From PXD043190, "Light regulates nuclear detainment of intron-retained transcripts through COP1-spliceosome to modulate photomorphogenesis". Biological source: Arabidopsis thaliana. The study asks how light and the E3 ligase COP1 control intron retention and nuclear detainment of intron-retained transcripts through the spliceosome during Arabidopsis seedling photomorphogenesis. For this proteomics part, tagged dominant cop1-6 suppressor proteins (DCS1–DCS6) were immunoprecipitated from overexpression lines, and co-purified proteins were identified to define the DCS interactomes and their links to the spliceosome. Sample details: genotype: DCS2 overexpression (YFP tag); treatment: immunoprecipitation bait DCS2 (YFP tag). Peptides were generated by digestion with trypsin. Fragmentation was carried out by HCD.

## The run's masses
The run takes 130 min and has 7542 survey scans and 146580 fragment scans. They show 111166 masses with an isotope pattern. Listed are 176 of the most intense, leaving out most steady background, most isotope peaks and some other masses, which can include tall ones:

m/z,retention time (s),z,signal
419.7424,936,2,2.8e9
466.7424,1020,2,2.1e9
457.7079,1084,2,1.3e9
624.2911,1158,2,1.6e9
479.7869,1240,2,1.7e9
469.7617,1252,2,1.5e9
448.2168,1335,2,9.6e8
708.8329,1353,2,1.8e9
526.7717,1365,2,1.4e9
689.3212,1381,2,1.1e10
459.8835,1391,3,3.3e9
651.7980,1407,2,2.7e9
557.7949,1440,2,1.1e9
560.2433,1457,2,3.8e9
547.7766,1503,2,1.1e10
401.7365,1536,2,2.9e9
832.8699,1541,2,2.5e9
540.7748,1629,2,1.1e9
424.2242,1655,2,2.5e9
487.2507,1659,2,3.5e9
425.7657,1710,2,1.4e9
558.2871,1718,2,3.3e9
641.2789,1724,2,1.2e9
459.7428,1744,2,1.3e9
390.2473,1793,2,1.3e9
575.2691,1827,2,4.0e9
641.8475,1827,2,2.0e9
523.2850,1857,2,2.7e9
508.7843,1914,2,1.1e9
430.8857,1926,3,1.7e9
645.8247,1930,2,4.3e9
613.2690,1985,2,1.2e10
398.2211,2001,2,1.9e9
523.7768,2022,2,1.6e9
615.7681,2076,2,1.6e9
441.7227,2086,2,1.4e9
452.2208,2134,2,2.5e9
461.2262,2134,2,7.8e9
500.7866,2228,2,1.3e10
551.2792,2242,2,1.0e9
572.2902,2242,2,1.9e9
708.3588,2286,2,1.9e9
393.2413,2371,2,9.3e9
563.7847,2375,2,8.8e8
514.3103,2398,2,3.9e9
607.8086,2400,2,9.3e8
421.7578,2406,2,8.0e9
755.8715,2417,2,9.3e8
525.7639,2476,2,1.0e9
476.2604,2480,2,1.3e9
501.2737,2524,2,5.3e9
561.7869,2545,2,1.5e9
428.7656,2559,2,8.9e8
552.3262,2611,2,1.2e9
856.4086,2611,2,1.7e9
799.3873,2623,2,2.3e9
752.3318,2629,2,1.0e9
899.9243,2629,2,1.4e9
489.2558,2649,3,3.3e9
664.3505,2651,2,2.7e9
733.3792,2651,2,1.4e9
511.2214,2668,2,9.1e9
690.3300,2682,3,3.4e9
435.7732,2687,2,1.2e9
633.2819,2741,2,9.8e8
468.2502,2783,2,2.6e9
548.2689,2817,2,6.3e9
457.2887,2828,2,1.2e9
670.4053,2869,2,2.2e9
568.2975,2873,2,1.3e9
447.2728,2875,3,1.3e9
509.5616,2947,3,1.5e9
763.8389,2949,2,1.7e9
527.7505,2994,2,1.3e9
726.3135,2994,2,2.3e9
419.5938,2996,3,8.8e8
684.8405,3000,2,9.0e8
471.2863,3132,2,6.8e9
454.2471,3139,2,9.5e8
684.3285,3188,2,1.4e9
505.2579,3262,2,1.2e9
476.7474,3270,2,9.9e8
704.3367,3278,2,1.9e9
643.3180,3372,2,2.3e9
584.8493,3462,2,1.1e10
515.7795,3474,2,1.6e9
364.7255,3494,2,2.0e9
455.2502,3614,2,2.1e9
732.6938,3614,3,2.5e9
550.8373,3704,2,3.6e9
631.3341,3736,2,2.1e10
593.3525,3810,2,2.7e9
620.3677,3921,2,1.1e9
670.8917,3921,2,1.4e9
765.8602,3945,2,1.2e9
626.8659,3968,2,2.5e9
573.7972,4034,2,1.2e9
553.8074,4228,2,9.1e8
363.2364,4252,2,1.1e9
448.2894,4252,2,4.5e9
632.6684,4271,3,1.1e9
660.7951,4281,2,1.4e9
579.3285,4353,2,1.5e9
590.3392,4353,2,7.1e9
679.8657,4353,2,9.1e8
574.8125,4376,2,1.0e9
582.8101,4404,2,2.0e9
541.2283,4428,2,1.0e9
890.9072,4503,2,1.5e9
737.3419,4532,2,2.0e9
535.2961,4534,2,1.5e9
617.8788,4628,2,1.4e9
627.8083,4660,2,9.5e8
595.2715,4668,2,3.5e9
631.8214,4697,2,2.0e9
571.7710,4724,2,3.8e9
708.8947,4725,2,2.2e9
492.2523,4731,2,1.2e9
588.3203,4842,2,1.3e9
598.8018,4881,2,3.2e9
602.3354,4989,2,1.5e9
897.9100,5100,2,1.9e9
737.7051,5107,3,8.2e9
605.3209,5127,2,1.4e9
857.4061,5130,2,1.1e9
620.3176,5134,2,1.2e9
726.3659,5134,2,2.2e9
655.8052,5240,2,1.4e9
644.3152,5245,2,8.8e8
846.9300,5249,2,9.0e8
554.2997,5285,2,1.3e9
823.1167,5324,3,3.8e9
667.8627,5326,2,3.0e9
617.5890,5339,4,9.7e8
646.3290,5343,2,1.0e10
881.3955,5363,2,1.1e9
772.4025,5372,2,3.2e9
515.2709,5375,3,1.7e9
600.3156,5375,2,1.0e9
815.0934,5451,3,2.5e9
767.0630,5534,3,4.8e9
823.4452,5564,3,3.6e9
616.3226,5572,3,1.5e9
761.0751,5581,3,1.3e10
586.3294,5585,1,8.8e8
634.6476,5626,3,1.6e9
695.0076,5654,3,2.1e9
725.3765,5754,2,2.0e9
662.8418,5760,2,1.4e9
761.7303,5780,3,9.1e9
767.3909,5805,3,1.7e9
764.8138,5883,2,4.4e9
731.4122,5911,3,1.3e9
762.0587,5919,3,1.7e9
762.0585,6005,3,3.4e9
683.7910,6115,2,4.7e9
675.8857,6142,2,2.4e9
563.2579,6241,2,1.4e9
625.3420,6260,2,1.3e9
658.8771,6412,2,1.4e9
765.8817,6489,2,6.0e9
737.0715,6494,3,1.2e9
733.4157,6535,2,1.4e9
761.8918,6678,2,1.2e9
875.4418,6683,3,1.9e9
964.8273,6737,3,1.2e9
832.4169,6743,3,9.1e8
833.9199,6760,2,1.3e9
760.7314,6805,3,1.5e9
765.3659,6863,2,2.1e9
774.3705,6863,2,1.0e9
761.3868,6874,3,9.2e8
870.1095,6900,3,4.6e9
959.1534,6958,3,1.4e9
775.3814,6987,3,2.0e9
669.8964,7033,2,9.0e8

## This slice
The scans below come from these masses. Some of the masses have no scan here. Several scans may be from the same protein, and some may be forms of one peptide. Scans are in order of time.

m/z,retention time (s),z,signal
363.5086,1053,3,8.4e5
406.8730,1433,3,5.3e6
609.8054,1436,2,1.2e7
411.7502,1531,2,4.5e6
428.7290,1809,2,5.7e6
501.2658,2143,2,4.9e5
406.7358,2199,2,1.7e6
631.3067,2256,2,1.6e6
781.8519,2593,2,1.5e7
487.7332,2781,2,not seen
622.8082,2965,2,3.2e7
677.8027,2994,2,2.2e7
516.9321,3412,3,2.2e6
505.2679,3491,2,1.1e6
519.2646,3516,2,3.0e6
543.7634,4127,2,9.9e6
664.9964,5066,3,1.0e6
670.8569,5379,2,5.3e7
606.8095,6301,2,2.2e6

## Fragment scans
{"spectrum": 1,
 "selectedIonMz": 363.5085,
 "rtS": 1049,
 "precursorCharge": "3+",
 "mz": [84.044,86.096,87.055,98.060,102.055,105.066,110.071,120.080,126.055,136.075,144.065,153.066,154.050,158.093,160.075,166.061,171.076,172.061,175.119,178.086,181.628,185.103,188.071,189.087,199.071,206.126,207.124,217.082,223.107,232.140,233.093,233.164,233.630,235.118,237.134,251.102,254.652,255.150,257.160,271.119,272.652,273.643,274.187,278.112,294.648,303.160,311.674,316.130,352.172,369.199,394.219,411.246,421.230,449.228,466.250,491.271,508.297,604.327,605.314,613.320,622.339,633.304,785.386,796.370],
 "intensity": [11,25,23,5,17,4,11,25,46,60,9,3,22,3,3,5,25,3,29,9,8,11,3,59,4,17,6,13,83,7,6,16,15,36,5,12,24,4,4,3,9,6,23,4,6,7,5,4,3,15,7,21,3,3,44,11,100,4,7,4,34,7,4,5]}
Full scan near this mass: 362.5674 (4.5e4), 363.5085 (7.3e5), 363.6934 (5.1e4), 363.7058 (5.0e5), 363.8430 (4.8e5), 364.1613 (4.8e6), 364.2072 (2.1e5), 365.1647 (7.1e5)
Putative peptide: SESYNPHVR (prob. 99%)
Protein: 26S proteasome non-ATPase regulatory subunit 1 homolog A (RPN2A, O48844) (or a close relative)
Labelled peaks:
175.119  y1+ +R
274.187  y2+ +V
411.246  y3+ +H
206.126  y3++
508.297  y4+ +P
254.652  y4++
622.339  y5+ +N
311.674  y5++
217.082  b2+ +SE
158.093  y1-NH3+
257.160  y2-NH3+
394.219  y3-NH3+
491.271  y4-NH3+
605.314  y5-NH3+
303.160  y5-NH3++
199.071  b2-H2O+
189.087  a2+
207.124  int. PH-CO
223.107  int. SY-CO
233.093  int. SY-H2O
235.118  int. PH
237.134  int. HV
251.102  int. SY
278.112  int. YN
84.044  immonium E-H2O
87.055  immonium N
102.055  immonium E
110.071  immonium H
136.075  immonium Y

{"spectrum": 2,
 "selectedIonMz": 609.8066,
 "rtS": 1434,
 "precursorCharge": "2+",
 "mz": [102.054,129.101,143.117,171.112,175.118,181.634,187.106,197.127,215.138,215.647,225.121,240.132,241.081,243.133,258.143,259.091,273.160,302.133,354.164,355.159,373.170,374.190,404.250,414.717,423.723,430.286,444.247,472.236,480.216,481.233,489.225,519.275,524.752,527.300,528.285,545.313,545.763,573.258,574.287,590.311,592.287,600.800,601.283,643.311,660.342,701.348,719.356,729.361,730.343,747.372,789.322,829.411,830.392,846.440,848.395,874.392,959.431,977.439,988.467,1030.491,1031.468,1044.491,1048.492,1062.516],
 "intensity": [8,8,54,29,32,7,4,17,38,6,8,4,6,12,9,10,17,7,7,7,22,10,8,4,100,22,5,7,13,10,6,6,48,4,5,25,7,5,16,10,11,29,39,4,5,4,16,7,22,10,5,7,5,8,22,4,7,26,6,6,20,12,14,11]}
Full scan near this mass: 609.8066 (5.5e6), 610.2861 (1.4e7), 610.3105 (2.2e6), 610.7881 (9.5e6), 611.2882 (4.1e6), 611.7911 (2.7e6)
Putative peptide: AVSDVSDDVRR (prob. 99%)
Protein: 26S proteasome non-ATPase regulatory subunit 1 homolog A (RPN2A, O48844) (or a close relative)
Labelled peaks:
175.118  y1+ +R
430.286  y3+ +VR
545.313  y4+ +D
660.342  y5+ +D
747.372  y6+ +S
374.190  y6++
846.440  y7+ +V
423.723  y7++
481.233  y8++ +D
1048.492  y9+ +S
524.752  y9++
574.287  y10++ +V
171.112  b2+ +AV
258.143  b3+ +S
373.170  b4+ +D
472.236  b5+ +V
789.322  b8+ +SDD
1044.491  b10+ +VR
527.300  y4-H2O+
528.285  y4-NH3+
643.311  y5-NH3+
729.361  y6-H2O+
730.343  y6-NH3+
829.411  y7-NH3+
414.717  y7-H2O++
1030.491  y9-H2O+
1031.468  y9-NH3+
240.132  b3-H2O+
355.159  b4-H2O+
143.117  a2+
600.800  precursor-H2O++
187.106  int. VS
302.133  int. VSD

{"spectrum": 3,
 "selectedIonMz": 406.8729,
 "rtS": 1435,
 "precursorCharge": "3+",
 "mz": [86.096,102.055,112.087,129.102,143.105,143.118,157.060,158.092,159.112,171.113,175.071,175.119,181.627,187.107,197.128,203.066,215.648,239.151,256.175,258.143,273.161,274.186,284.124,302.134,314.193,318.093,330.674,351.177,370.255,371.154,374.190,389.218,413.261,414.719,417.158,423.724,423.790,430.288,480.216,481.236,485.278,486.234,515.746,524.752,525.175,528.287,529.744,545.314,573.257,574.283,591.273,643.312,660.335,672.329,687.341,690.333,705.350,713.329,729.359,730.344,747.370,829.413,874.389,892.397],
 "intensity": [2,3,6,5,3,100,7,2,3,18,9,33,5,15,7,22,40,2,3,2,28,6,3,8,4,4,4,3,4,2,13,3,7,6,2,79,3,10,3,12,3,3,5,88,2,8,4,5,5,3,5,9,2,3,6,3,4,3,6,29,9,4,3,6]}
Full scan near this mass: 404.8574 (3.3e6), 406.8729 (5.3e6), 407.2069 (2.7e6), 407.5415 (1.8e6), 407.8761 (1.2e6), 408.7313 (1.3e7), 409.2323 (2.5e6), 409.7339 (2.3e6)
Same neutral mass as scan 2, in a different charge state and at about the same time. The peaks in common include scan 2's y4+, y5+, y6+, y6++, y7++, y8++, y9++ and y10++.
Putative peptide: AVSDVSDDVRR (prob. 99%)
Protein: 26S proteasome non-ATPase regulatory subunit 1 homolog A (RPN2A, O48844) (or a close relative)
Labelled peaks:
175.119  y1+ +R
430.288  y3+ +VR
215.648  y3++
545.314  y4+ +D
273.161  y4++
660.335  y5+ +D
330.674  y5++
747.370  y6+ +S
374.190  y6++
423.724  y7++ +V
481.236  y8++ +D
524.752  y9++ +S
574.283  y10++ +V
171.113  b2+ +AV
258.143  b3+ +S
158.092  y1-NH3+
314.193  y2-NH3+
413.261  y3-NH3+
528.287  y4-NH3+
643.312  y5-NH3+
729.359  y6-H2O+
730.344  y6-NH3+
829.413  y7-NH3+
414.719  y7-H2O++
515.746  y9-H2O++
143.118  a2+
159.112  int. VS-CO
175.071  int. SD-CO
187.107  int. VS
203.066  int. SD
256.175  int. VR
284.124  int. VSD-H2O
302.134  int. VSD
318.093  int. SDD
417.158  int. DVSD
112.087  immonium R-NH3

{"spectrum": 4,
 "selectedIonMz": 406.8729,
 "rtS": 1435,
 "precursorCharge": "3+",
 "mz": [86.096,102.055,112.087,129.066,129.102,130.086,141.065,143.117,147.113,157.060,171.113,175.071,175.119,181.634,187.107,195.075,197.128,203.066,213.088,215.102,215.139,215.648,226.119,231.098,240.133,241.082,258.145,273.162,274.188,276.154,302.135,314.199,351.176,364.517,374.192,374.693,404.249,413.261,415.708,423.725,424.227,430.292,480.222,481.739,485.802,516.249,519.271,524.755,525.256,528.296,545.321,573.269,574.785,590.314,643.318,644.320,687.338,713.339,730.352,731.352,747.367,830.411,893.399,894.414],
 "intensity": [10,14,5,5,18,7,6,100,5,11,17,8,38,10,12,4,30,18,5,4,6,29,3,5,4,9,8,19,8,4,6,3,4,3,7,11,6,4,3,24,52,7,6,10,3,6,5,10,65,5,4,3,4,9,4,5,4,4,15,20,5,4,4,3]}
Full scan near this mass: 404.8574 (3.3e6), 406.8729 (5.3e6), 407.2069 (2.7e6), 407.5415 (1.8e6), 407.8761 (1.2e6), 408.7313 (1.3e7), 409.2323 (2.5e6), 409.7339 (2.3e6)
The same precursor as scan 3 and at about the same time. Shared peaks include that scan's y3+, y3++, y4+, y4++, y6+, y6++, y7++ and y9++.
Putative peptide: AVSDVSDDVRR (prob. 99%)
Protein: 26S proteasome non-ATPase regulatory subunit 1 homolog A (RPN2A, O48844) (or a close relative)
Labelled peaks:
175.119  y1+ +R
430.292  y3+ +VR
215.648  y3++
545.321  y4+ +D
273.162  y4++
747.367  y6+ +SD
374.192  y6++
423.725  y7++ +V
524.755  y9++ +SD
171.113  b2+ +AV
258.145  b3+ +S
314.199  y2-NH3+
413.261  y3-NH3+
528.296  y4-NH3+
643.318  y5-NH3+
730.352  y6-NH3+
516.249  y9-NH3++
240.133  b3-H2O+
143.117  a2+
175.071  int. SD-CO
187.107  int. VS
203.066  int. SD
215.102  int. DV
302.135  int. VSD
112.087  immonium R-NH3

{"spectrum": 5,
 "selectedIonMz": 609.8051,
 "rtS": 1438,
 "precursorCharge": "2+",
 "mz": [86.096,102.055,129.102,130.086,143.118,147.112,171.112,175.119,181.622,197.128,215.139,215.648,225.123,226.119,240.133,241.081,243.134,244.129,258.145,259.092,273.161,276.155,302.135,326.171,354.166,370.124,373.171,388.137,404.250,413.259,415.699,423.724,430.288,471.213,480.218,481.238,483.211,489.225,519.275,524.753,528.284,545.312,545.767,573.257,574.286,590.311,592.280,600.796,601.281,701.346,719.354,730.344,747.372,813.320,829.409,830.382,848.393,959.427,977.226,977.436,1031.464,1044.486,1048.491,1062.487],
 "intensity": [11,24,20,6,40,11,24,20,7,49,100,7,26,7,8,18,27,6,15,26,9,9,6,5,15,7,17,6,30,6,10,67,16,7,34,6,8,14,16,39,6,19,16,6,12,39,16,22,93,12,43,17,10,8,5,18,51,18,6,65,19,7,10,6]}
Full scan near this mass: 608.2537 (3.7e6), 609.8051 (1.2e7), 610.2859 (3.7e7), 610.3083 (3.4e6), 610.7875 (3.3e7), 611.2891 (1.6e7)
Same neutral mass as scan 3, at another charge and at about the same time. Recurring here: scan 3's y1+, y3+, y4+, y6+, y7++, y8++, y9++ and y10++.
Putative peptide: AVSDVSDDVRR (prob. 99%)
Protein: 26S proteasome non-ATPase regulatory subunit 1 homolog A (RPN2A, O48844) (or a close relative)
Labelled peaks:
175.119  y1+ +R
430.288  y3+ +VR
545.312  y4+ +D
747.372  y6+ +SD
423.724  y7++ +V
481.238  y8++ +D
1048.491  y9+ +S
524.753  y9++
574.286  y10++ +V
171.112  b2+ +AV
258.145  b3+ +S
373.171  b4+ +D
1044.486  b10+
413.259  y3-NH3+
528.284  y4-NH3+
730.344  y6-NH3+
829.409  y7-NH3+
1031.464  y9-NH3+
240.133  b3-H2O+
143.118  a2+
600.796  precursor-H2O++
302.135  int. VSD

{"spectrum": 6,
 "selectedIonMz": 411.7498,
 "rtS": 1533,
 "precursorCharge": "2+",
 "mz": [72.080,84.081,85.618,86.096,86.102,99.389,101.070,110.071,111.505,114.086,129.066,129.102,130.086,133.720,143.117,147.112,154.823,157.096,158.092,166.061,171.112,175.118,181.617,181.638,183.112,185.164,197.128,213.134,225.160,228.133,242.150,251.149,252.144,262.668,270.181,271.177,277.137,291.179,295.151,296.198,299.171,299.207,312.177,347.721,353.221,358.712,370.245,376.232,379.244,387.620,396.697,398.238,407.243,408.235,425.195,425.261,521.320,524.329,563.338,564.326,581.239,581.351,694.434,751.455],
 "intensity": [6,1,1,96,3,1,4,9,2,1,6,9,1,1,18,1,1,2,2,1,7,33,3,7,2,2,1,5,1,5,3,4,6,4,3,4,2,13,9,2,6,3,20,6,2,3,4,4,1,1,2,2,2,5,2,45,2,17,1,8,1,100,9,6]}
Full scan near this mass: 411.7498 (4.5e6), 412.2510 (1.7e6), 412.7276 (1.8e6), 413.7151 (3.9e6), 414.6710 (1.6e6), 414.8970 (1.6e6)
Putative peptide: AGLGVIHR (prob. 99%)
Protein: 26S proteasome non-ATPase regulatory subunit 1 homolog A (RPN2A, O48844) (or a close relative)
Labelled peaks:
175.118  y1+ +R
312.177  y2+ +H
425.261  y3+ +I
524.329  y4+ +V
262.668  y4++
581.351  y5+ +G
291.179  y5++
694.434  y6+ +L
347.721  y6++
751.455  y7+ +G
376.232  y7++
129.066  b2+ +AG
242.150  b3+ +L
299.171  b4+ +G
398.238  b5+ +V
158.092  y1-NH3+
295.151  y2-NH3+
408.235  y3-NH3+
564.326  y5-NH3+
101.070  a2+
271.177  a4+
370.245  a5+
129.102  int. GV-CO
143.117  int. GL-CO
157.096  int. GV
171.112  int. GL
228.133  int. GLG
251.149  int. IH
270.181  int. LGV
72.080  immonium V
86.096  immonium L/I
110.071  immonium H

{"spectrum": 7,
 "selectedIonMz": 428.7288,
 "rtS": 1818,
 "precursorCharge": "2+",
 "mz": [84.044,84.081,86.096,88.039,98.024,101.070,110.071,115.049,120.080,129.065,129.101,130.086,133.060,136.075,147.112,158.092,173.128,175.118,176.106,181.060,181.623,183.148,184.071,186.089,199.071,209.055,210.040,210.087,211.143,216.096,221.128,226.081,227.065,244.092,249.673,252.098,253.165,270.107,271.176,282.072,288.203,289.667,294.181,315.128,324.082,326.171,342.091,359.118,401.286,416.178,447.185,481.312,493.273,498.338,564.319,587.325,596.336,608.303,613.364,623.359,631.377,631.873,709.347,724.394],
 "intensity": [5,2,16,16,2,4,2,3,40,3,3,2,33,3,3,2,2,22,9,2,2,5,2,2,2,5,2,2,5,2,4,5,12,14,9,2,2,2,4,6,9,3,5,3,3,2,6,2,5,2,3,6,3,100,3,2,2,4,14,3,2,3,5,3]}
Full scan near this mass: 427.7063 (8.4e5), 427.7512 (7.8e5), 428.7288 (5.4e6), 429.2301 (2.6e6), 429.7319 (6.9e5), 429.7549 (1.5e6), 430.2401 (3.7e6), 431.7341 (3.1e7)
Putative peptide: DQDPIIR (prob. 99%)
Protein: 26S proteasome non-ATPase regulatory subunit 1 homolog A (RPN2A, O48844) (or a close relative)
Labelled peaks:
175.118  y1+ +R
288.203  y2+ +I
401.286  y3+ +I
498.338  y4+ +P
249.673  y4++
613.364  y5+ +D
244.092  b2+ +DQ
359.118  b3+ +D
158.092  y1-NH3+
271.176  y2-NH3+
481.312  y4-NH3+
596.336  y5-NH3+
724.394  y6-NH3+
226.081  b2-H2O+
227.065  b2-NH3+
342.091  b3-NH3+
88.039  a1+
216.096  a2+
183.148  int. PI-CO
211.143  int. PI
326.171  int. DPI
84.044  immonium Q-NH3
86.096  immonium L/I
101.070  immonium Q

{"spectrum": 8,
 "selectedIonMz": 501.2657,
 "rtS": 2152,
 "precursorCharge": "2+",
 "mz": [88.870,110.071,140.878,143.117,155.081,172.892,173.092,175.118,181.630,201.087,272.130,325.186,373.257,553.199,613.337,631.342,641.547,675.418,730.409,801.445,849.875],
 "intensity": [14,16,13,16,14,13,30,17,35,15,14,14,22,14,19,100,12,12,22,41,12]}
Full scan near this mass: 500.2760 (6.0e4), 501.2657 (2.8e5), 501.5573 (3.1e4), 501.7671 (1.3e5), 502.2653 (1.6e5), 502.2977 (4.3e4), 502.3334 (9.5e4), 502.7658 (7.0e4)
Putative peptide: EAAVEEVVR (prob. 98%)
Protein: Probable glutamyl endopeptidase, chloroplastic (GEP, Q8VZF3)
Labelled peaks:
175.118  y1+ +R
373.257  y3+ +VV
631.342  y5+ +EE
730.409  y6+ +V
801.445  y7+ +A
201.087  b2+ +EA
613.337  y5-H2O+
173.092  a2+

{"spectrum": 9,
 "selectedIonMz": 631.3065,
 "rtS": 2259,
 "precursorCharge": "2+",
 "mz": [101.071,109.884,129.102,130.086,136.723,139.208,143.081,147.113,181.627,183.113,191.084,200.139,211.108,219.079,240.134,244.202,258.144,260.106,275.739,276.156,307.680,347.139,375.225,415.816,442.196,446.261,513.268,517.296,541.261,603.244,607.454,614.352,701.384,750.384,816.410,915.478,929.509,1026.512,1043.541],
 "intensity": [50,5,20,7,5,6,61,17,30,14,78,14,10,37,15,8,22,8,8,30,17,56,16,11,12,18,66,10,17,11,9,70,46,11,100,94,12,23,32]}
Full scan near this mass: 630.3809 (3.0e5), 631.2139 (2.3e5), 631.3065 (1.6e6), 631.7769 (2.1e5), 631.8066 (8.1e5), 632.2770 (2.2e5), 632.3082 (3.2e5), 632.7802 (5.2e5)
Putative peptide: SMQVDSPAAVEK (prob. 99%)
Protein: 26S proteasome non-ATPase regulatory subunit 1 homolog A (RPN2A, O48844)
Labelled peaks:
147.113  y1+ +K
276.156  y2+ +E
375.225  y3+ +V
446.261  y4+ +A
517.296  y5+ +A
614.352  y6+ +P
307.680  y6++
701.384  y7+ +S
816.410  y8+ +D
915.478  y9+ +V
1043.541  y10+ +Q
219.079  b2+ +SM
347.139  b3+ +Q
129.102  y1-H2O+
130.086  y1-NH3+
258.144  y2-H2O+
1026.512  y10-NH3+
513.268  y10-H2O++
191.084  a2+
143.081  int. AA
240.134  int. PAA
260.106  int. MQ
101.071  immonium Q

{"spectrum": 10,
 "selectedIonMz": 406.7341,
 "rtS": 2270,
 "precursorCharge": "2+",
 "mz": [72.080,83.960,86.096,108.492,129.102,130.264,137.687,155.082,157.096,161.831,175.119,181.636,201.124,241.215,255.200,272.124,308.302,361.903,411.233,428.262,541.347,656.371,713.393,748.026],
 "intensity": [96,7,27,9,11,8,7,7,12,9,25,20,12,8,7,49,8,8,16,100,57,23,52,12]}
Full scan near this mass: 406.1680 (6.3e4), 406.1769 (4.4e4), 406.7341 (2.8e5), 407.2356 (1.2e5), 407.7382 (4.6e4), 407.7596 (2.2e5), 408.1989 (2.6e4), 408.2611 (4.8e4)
Putative peptide: VGDIPGVR (prob. 99%)
Protein: Small ribosomal subunit protein uS12y (RPS23B, P49201) (or a close relative)
Labelled peaks:
175.119  y1+ +R
428.262  y4+ +PGV
541.347  y5+ +I
656.371  y6+ +D
713.393  y7+ +G
157.096  b2+ +VG
272.124  b3+ +D
411.233  y4-NH3+
129.102  a2+
155.082  int. PG
72.080  immonium V
86.096  immonium L/I

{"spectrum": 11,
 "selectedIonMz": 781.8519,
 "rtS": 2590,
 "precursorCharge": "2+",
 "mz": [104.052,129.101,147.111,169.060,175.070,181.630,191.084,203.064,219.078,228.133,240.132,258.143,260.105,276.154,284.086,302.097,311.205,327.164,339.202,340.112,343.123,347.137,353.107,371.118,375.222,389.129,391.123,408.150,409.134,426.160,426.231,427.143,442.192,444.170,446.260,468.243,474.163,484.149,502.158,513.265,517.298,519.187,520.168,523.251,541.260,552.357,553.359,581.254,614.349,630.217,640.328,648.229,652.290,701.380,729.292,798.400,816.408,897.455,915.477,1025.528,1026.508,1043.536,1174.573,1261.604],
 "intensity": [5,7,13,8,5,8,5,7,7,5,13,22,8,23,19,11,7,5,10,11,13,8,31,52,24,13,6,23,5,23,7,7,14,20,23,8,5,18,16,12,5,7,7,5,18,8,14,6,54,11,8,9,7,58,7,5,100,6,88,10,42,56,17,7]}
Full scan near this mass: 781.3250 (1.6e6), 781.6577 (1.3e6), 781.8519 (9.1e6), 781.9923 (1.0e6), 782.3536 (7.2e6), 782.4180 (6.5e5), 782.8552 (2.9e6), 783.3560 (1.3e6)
Against scan 9, the neutral mass is about 301.09 Da heavier. The peaks in common include that scan's y3+, y4+, y5+, y6+, y7+, y8+, y9+ and y10+. Shifted by that mass: scan 9's b2+ to 520.168 (b5+ here), b3+ to 648.229 (b6+ here).
Putative peptide: EGDSMQVDSPAAVEK (prob. 99%)
Protein: 26S proteasome non-ATPase regulatory subunit 1 homolog A (RPN2A, O48844)
Labelled peaks:
147.111  y1+ +K
276.154  y2+ +E
375.222  y3+ +V
446.260  y4+ +A
517.298  y5+ +A
614.349  y6+ +P
701.380  y7+ +S
816.408  y8+ +D
915.477  y9+ +V
1043.536  y10+ +Q
1174.573  y11+ +M
1261.604  y12+ +S
302.097  b3+ +EGD
389.129  b4+ +S
520.168  b5+ +M
648.229  b6+ +Q
129.101  y1-H2O+
258.143  y2-H2O+
798.400  y8-H2O+
1025.528  y10-H2O+
1026.508  y10-NH3+
513.265  y10-H2O++
169.060  b2-H2O+
284.086  b3-H2O+
371.118  b4-H2O+
502.158  b5-H2O+
630.217  b6-H2O+
175.070  int. DS-CO
191.084  int. SM-CO
203.064  int. DS
219.078  int. SM
228.133  int. QV
240.132  int. PAA
260.105  int. MQ
327.164  int. SPAA
339.202  int. PAAV
347.137  int. SMQ
468.243  int. PAAVE
104.052  immonium M

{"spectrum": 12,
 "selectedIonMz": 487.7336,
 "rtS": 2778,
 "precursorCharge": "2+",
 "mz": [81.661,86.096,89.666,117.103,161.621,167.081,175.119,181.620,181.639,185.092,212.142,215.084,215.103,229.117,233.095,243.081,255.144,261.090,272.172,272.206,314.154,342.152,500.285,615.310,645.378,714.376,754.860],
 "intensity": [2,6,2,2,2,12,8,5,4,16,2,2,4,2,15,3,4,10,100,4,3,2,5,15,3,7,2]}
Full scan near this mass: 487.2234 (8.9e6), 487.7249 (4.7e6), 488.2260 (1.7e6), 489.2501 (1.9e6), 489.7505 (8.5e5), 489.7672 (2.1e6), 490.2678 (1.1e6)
Putative peptide: EMVDIDPR (prob. 99%)
Protein: 26S proteasome non-ATPase regulatory subunit 1 homolog A (RPN2A, O48844)
Labelled peaks:
175.119  y1+ +R
272.172  y2+ +P
500.285  y4+ +ID
615.310  y5+ +D
714.376  y6+ +V
261.090  b2+ +EM
255.144  y2-NH3+
243.081  b2-H2O+
342.152  b3-H2O+
233.095  a2+
215.103  int. VD
229.117  int. DI
86.096  immonium L/I

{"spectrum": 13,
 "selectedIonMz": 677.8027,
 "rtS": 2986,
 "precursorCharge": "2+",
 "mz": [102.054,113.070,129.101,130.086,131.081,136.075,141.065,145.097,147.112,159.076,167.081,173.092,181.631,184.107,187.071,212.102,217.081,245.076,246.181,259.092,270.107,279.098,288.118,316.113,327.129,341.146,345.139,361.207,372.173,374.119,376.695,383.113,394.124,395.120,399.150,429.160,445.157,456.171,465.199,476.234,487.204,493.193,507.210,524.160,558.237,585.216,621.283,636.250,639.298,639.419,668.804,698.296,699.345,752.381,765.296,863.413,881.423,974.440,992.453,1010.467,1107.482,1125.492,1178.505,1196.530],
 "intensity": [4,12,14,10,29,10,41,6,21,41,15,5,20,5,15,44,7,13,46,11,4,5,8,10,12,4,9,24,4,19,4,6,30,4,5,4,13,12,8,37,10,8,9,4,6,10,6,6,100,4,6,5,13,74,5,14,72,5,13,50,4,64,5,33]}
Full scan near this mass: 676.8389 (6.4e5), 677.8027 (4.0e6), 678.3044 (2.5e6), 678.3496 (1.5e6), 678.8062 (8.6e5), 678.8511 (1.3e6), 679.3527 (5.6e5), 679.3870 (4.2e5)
Putative peptide: GTADEEIYDDVK (prob. 99%)
Protein: 26S proteasome non-ATPase regulatory subunit 1 homolog A (RPN2A, O48844)
Labelled peaks:
147.112  y1+ +K
246.181  y2+ +V
361.207  y3+ +D
476.234  y4+ +D
639.298  y5+ +Y
752.381  y6+ +I
376.695  y6++
881.423  y7+ +E
1010.467  y8+ +E
1125.492  y9+ +D
1196.530  y10+ +A
159.076  b2+ +GT
345.139  b4+ +AD
129.101  y1-H2O+
130.086  y1-NH3+
621.283  y5-H2O+
863.413  y7-H2O+
992.453  y8-H2O+
1107.482  y9-H2O+
141.065  b2-H2O+
212.102  b3-H2O+
327.129  b4-H2O+
456.171  b5-H2O+
585.216  b6-H2O+
698.296  b7-H2O+
131.081  a2+
145.097  int. TA-CO
173.092  int. TA
187.071  int. AD
217.081  int. DE-CO
245.076  int. DE
259.092  int. EE
270.107  int. TAD-H2O
279.098  int. YD
288.118  int. TAD
316.113  int. ADE
372.173  int. EEI
374.119  int. DEE
394.124  int. YDD
445.157  int. ADEE
487.204  int. DEEI
493.193  int. YDDV
507.210  int. IYDD
102.054  immonium E
136.075  immonium Y

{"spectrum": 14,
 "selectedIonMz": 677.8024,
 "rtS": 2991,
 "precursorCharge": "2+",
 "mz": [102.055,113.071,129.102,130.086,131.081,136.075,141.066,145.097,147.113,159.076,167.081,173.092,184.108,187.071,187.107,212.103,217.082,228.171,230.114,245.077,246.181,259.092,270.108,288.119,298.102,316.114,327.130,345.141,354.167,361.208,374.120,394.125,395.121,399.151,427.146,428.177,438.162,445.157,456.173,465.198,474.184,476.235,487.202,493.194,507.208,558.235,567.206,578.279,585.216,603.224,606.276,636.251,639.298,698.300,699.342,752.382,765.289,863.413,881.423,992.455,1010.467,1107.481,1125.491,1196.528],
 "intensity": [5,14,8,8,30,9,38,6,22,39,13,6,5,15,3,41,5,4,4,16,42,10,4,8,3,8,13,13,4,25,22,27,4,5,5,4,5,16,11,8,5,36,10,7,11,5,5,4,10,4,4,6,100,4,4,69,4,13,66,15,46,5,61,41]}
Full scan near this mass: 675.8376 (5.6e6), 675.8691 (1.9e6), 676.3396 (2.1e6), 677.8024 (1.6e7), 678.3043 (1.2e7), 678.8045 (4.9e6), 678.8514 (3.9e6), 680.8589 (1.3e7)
Same precursor as scan 13 and at about the same time. The peaks in common include scan 13's y3+, y4+, y5+, y6+, y7+, y8+, y9+ and y10+.
Putative peptide: GTADEEIYDDVK (prob. 99%)
Protein: 26S proteasome non-ATPase regulatory subunit 1 homolog A (RPN2A, O48844)
Labelled peaks:
147.113  y1+ +K
246.181  y2+ +V
361.208  y3+ +D
476.235  y4+ +D
639.298  y5+ +Y
752.382  y6+ +I
881.423  y7+ +E
1010.467  y8+ +E
1125.491  y9+ +D
1196.528  y10+ +A
159.076  b2+ +GT
230.114  b3+ +A
345.141  b4+ +D
474.184  b5+ +E
603.224  b6+ +E
129.102  y1-H2O+
130.086  y1-NH3+
228.171  y2-H2O+
863.413  y7-H2O+
992.455  y8-H2O+
1107.481  y9-H2O+
141.066  b2-H2O+
212.103  b3-H2O+
327.130  b4-H2O+
456.173  b5-H2O+
585.216  b6-H2O+
698.300  b7-H2O+
131.081  a2+
145.097  int. TA-CO
173.092  int. TA
187.071  int. AD
217.082  int. DE-CO
245.077  int. DE
259.092  int. EE
270.108  int. TAD-H2O
288.119  int. TAD
298.102  int. ADE-H2O
316.114  int. ADE
374.120  int. DEE
394.125  int. YDD
445.157  int. ADEE
487.202  int. DEEI
493.194  int. YDDV
507.208  int. IYDD
102.055  immonium E
136.075  immonium Y

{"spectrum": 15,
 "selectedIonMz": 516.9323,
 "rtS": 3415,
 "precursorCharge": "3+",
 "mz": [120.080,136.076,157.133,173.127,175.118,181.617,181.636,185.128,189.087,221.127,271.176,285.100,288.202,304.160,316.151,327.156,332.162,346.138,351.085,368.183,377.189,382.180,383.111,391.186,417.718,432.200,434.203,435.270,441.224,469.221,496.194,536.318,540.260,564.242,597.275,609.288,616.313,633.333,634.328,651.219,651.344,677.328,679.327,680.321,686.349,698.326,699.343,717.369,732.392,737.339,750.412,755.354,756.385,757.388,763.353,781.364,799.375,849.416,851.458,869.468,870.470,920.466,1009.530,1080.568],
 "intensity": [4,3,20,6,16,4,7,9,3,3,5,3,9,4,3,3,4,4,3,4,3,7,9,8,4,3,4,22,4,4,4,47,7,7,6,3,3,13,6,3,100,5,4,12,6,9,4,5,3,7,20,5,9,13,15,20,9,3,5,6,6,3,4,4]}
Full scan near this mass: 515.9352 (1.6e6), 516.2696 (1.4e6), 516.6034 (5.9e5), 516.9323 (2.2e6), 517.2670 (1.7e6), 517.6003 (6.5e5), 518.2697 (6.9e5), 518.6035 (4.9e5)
Putative peptide: AIM[Oxidation]HAGTTVDTFLR (prob. 99%)
Protein: 26S proteasome non-ATPase regulatory subunit 1 homolog A (RPN2A, O48844) (or a close relative)
Labelled peaks:
175.118  y1+ +R
288.202  y2+ +L
435.270  y3+ +F
536.318  y4+ +T
651.344  y5+ +D
750.412  y6+ +V
851.458  y7+ +T
1009.530  y9+ +GT
1080.568  y10+ +A
185.128  b2+ +AI
332.162  b3+ +M[Oxidation]
469.221  b4+ +H
540.260  b5+ +A
597.275  b6+ +G
698.326  b7+ +T
799.375  b8+ +T
271.176  y2-NH3+
633.333  y5-H2O+
417.718  y7-NH3++
634.328  b7-CH4SO+
680.321  b7-H2O+
781.364  b8-H2O+
391.186  b8-H2O++
157.133  a2+
441.224  a4+
285.100  int. M[Oxidation]H
316.151  int. TVD
120.080  immonium F

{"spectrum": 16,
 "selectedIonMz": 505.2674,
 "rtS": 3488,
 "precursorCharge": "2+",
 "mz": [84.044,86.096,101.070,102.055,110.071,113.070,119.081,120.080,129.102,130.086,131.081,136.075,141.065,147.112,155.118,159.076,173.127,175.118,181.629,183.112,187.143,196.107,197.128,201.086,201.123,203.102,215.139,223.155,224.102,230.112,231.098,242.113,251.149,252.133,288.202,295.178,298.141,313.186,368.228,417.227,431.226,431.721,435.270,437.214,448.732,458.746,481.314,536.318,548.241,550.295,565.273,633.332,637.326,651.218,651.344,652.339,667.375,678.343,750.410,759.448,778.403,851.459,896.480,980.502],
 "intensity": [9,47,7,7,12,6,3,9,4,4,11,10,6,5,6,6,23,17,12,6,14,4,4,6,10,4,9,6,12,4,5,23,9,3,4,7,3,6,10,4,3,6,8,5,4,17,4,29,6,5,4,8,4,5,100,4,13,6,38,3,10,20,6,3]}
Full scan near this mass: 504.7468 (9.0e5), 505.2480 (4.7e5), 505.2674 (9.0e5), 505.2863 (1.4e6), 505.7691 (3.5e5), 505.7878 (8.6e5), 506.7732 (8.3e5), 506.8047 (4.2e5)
Compared with scan 15, this peptide measures about 539.25 Da lighter. The peaks in common include that scan's y1+, y2+, y3+, y4+, y5+, y6+ and y7+. Moved by the same mass: that scan's b7+ to 159.076 (b2+ here).
Putative peptide: GTTVDTFLR (prob. 99%)
Protein: 26S proteasome non-ATPase regulatory subunit 1 homolog A (RPN2A, O48844) (or a close relative)
Labelled peaks:
175.118  y1+ +R
288.202  y2+ +L
435.270  y3+ +F
536.318  y4+ +T
651.344  y5+ +D
750.410  y6+ +V
851.459  y7+ +T
159.076  b2+ +GT
633.332  y5-H2O+
417.227  y7-H2O++
141.065  b2-H2O+
242.113  b3-H2O+
131.081  a2+
173.127  int. TV-CO
183.112  int. TV-H2O
201.123  int. TV
203.102  int. TT
86.096  immonium L/I
120.080  immonium F

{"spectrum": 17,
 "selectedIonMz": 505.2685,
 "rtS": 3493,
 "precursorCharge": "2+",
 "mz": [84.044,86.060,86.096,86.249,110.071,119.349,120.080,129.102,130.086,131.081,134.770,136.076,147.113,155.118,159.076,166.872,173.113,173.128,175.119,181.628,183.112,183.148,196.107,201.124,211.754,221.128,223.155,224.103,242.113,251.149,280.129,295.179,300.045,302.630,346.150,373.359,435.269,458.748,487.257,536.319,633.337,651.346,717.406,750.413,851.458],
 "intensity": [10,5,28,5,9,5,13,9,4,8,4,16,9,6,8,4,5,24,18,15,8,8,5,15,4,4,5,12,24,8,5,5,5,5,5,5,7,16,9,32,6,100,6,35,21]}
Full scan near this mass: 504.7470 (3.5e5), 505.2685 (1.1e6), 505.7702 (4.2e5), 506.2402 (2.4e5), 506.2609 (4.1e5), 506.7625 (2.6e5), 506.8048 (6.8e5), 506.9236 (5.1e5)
Same precursor as scan 16 and at about the same time. The peaks in common include scan 16's b2+, y1+, y3+, y4+, y5+, y6+ and y7+.
Putative peptide: GTTVDTFLR (prob. 99%)
Protein: 26S proteasome non-ATPase regulatory subunit 1 homolog A (RPN2A, O48844) (or a close relative)
Labelled peaks:
175.119  y1+ +R
435.269  y3+ +FL
536.319  y4+ +T
651.346  y5+ +D
750.413  y6+ +V
851.458  y7+ +T
159.076  b2+ +GT
633.337  y5-H2O+
242.113  b3-H2O+
131.081  a2+
173.128  int. TV-CO
183.112  int. TV-H2O
201.124  int. TV
86.096  immonium L/I
120.080  immonium F

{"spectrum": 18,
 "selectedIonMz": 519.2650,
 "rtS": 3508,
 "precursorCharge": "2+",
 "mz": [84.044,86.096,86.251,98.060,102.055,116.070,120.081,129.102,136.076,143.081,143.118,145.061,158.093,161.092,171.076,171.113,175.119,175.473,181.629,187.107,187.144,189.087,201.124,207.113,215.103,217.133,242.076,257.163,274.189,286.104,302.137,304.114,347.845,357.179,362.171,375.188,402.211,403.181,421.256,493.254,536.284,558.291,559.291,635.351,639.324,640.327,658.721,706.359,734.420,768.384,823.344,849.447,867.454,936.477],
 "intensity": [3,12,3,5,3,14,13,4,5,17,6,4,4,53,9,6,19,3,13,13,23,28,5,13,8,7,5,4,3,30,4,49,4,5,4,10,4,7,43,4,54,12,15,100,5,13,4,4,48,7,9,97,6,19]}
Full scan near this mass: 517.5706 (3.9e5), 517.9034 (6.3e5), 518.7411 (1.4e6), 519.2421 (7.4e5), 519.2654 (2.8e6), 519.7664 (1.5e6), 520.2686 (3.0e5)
Putative peptide: TSDVVDFVR (prob. 99%)
Protein: 26S proteasome non-ATPase regulatory subunit 1 homolog A (RPN2A, O48844) (or a close relative)
Labelled peaks:
175.119  y1+ +R
274.189  y2+ +V
421.256  y3+ +F
536.284  y4+ +D
635.351  y5+ +V
734.420  y6+ +V
849.447  y7+ +D
936.477  y8+ +S
189.087  b2+ +TS
304.114  b3+ +D
403.181  b4+ +V
158.093  y1-NH3+
257.163  y2-NH3+
171.076  b2-H2O+
286.104  b3-H2O+
161.092  a2+
375.188  a4+
187.107  int. DV-CO
215.103  int. DV
302.137  int. SDV
362.171  int. VDF
120.081  immonium F

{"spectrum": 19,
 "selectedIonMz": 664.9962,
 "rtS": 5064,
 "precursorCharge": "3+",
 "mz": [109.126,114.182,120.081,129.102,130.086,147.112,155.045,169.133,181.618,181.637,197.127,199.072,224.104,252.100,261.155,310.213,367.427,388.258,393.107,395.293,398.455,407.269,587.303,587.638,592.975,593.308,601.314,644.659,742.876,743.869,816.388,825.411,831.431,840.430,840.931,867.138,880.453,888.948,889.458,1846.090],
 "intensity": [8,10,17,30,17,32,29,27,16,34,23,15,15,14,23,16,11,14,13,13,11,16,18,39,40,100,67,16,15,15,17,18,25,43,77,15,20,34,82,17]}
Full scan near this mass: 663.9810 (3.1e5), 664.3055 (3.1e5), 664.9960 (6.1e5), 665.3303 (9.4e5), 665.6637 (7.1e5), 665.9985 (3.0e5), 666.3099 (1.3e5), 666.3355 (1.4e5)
Putative peptide: no reliable match

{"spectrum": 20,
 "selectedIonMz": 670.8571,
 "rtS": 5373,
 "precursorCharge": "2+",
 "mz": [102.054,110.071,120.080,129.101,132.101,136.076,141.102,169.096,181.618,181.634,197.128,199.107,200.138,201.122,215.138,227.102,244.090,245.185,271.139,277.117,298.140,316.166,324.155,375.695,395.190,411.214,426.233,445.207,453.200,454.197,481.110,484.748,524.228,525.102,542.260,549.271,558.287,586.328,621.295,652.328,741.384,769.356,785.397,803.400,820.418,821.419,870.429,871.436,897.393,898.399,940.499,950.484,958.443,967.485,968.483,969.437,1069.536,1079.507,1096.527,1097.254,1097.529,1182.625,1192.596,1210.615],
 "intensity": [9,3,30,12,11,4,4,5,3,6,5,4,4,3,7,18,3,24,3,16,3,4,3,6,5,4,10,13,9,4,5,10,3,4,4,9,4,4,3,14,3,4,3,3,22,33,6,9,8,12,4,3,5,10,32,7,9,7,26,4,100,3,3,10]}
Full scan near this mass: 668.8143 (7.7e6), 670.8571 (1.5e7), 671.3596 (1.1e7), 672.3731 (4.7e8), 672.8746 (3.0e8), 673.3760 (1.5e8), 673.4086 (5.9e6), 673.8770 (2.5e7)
Putative peptide: KAPEPEPAFEIL (prob. 99%)
Protein: 26S proteasome non-ATPase regulatory subunit 1 homolog A (RPN2A, O48844)
Labelled peaks:
132.101  y1+ +L
245.185  y2+ +I
200.138  b2+ +KA
426.233  b4+ +PE
652.328  b6+ +PE
820.418  b8+ +PA
967.485  b9+ +F
1096.527  b10+ +E
1079.507  b10-NH3+
298.140  int. APE
316.166  int. PAF
324.155  int. PEP
395.190  int. APEP
445.207  int. EPAF
453.200  int. PEPE
542.260  int. PEPAF
558.287  int. PAFEI
102.054  immonium E
120.080  immonium F

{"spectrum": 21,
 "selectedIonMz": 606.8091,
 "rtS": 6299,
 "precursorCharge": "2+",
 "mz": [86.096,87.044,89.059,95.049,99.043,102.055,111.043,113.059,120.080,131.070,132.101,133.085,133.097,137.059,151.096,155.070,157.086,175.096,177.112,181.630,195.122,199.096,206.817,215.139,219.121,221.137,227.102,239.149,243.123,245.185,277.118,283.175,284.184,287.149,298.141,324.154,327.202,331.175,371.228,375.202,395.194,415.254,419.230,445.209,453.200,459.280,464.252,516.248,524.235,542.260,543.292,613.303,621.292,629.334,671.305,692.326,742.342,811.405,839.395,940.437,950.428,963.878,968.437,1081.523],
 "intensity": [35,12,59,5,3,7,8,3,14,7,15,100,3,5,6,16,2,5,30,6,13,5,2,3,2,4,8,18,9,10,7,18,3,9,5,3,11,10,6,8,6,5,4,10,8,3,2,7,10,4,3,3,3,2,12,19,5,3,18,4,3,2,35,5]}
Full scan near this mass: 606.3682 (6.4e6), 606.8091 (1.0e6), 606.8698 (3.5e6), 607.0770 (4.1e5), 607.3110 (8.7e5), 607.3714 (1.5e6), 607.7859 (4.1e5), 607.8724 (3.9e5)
Compared with scan 20, the neutral mass is about 128.10 Da lighter. Shared peaks include that scan's y1+ and y2+. Shifted by that mass: scan 20's b4+ to 298.141 (b3+ here), b6+ to 524.235 (b5+ here), b8+ to 692.326 (b7+ here), b9+ to 839.395 (b8+ here), b10+ to 968.437 (b9+ here).
Putative peptide: APEPEPAFEIL (prob. 99%)
Protein: 26S proteasome non-ATPase regulatory subunit 1 homolog A (RPN2A, O48844)
Labelled peaks:
132.101  y1+ +L
245.185  y2+ +I
298.141  b3+ +APE
395.194  b4+ +P
524.235  b5+ +E
621.292  b6+ +P
692.326  b7+ +A
839.395  b8+ +F
968.437  b9+ +E
1081.523  b10+ +I
950.428  b9-H2O+
811.405  a8+
940.437  a9+
324.154  int. PEP
445.209  int. EPAF
453.200  int. PEPE
542.260  int. PEPAF
671.305  int. PEPAFE
86.096  immonium L/I
102.055  immonium E
120.080  immonium F

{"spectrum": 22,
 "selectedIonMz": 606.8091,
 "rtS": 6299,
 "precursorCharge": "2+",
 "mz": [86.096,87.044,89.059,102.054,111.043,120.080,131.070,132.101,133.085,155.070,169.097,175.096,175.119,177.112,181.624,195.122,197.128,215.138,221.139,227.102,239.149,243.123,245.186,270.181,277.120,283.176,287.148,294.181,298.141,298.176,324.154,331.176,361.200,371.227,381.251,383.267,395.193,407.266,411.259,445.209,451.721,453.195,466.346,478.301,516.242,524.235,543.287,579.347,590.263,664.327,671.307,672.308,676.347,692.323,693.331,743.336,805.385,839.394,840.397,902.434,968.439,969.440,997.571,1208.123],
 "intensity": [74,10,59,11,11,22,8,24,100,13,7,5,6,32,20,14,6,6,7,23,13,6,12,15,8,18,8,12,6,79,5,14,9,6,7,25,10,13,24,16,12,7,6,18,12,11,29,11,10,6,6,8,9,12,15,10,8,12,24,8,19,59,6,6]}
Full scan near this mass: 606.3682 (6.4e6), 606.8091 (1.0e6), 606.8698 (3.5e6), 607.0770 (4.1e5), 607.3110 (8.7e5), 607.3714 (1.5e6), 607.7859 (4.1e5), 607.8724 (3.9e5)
Same precursor as scan 21 and at about the same time. The peaks in common include scan 21's b3+, b4+, b5+, b7+, b8+, b9+, y1+ and y2+.
Putative peptide: APEPEPAFEIL (prob. 95%)
Protein: 26S proteasome non-ATPase regulatory subunit 1 homolog A (RPN2A, O48844)
Labelled peaks:
132.101  y1+ +L
245.186  y2+ +I
169.097  b2+ +AP
298.141  b3+ +E
395.193  b4+ +P
524.235  b5+ +E
692.323  b7+ +PA
839.394  b8+ +F
968.439  b9+ +E
664.327  a7+
86.096  immonium L/I
102.054  immonium E
120.080  immonium F

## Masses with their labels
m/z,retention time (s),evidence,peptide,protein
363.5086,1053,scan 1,SESYNPHVR,RPN2A (or a close relative)
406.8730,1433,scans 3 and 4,AVSDVSDDVRR,RPN2A (or a close relative)
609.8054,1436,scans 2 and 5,AVSDVSDDVRR,RPN2A (or a close relative)
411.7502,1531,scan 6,AGLGVIHR,RPN2A (or a close relative)
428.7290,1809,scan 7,DQDPIIR,RPN2A (or a close relative)
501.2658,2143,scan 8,EAAVEEVVR,GEP
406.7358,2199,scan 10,VGDIPGVR,RPS23B (or a close relative)
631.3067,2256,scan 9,SMQVDSPAAVEK,RPN2A
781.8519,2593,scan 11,EGDSMQVDSPAAVEK,RPN2A
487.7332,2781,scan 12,EMVDIDPR,RPN2A
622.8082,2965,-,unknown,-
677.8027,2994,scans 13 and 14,GTADEEIYDDVK,RPN2A
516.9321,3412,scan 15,AIM[Oxidation]HAGTTVDTFLR,RPN2A (or a close relative)
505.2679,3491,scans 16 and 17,GTTVDTFLR,RPN2A (or a close relative)
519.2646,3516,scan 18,TSDVVDFVR,RPN2A (or a close relative)
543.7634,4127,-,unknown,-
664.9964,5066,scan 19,unknown,-
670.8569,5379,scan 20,KAPEPEPAFEIL,RPN2A
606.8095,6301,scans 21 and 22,APEPEPAFEIL,RPN2A

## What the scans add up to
- Scans 1, 2, 3, 4, 5, 6, 7, 9, 11, 12, 13, 14, 15, 16, 17, 18, 20, 21 and 22: 13 peptides of 26S proteasome non-ATPase regulatory subunit 1 homolog A (RPN2A, O48844). These scans cover residues 126-133, 383-396, 415-422, 498-509, 583-589, 616-626, 651-659, 686-694 and 888-914 of its 1004 residues. 7 of the peptides could also come from a close relative.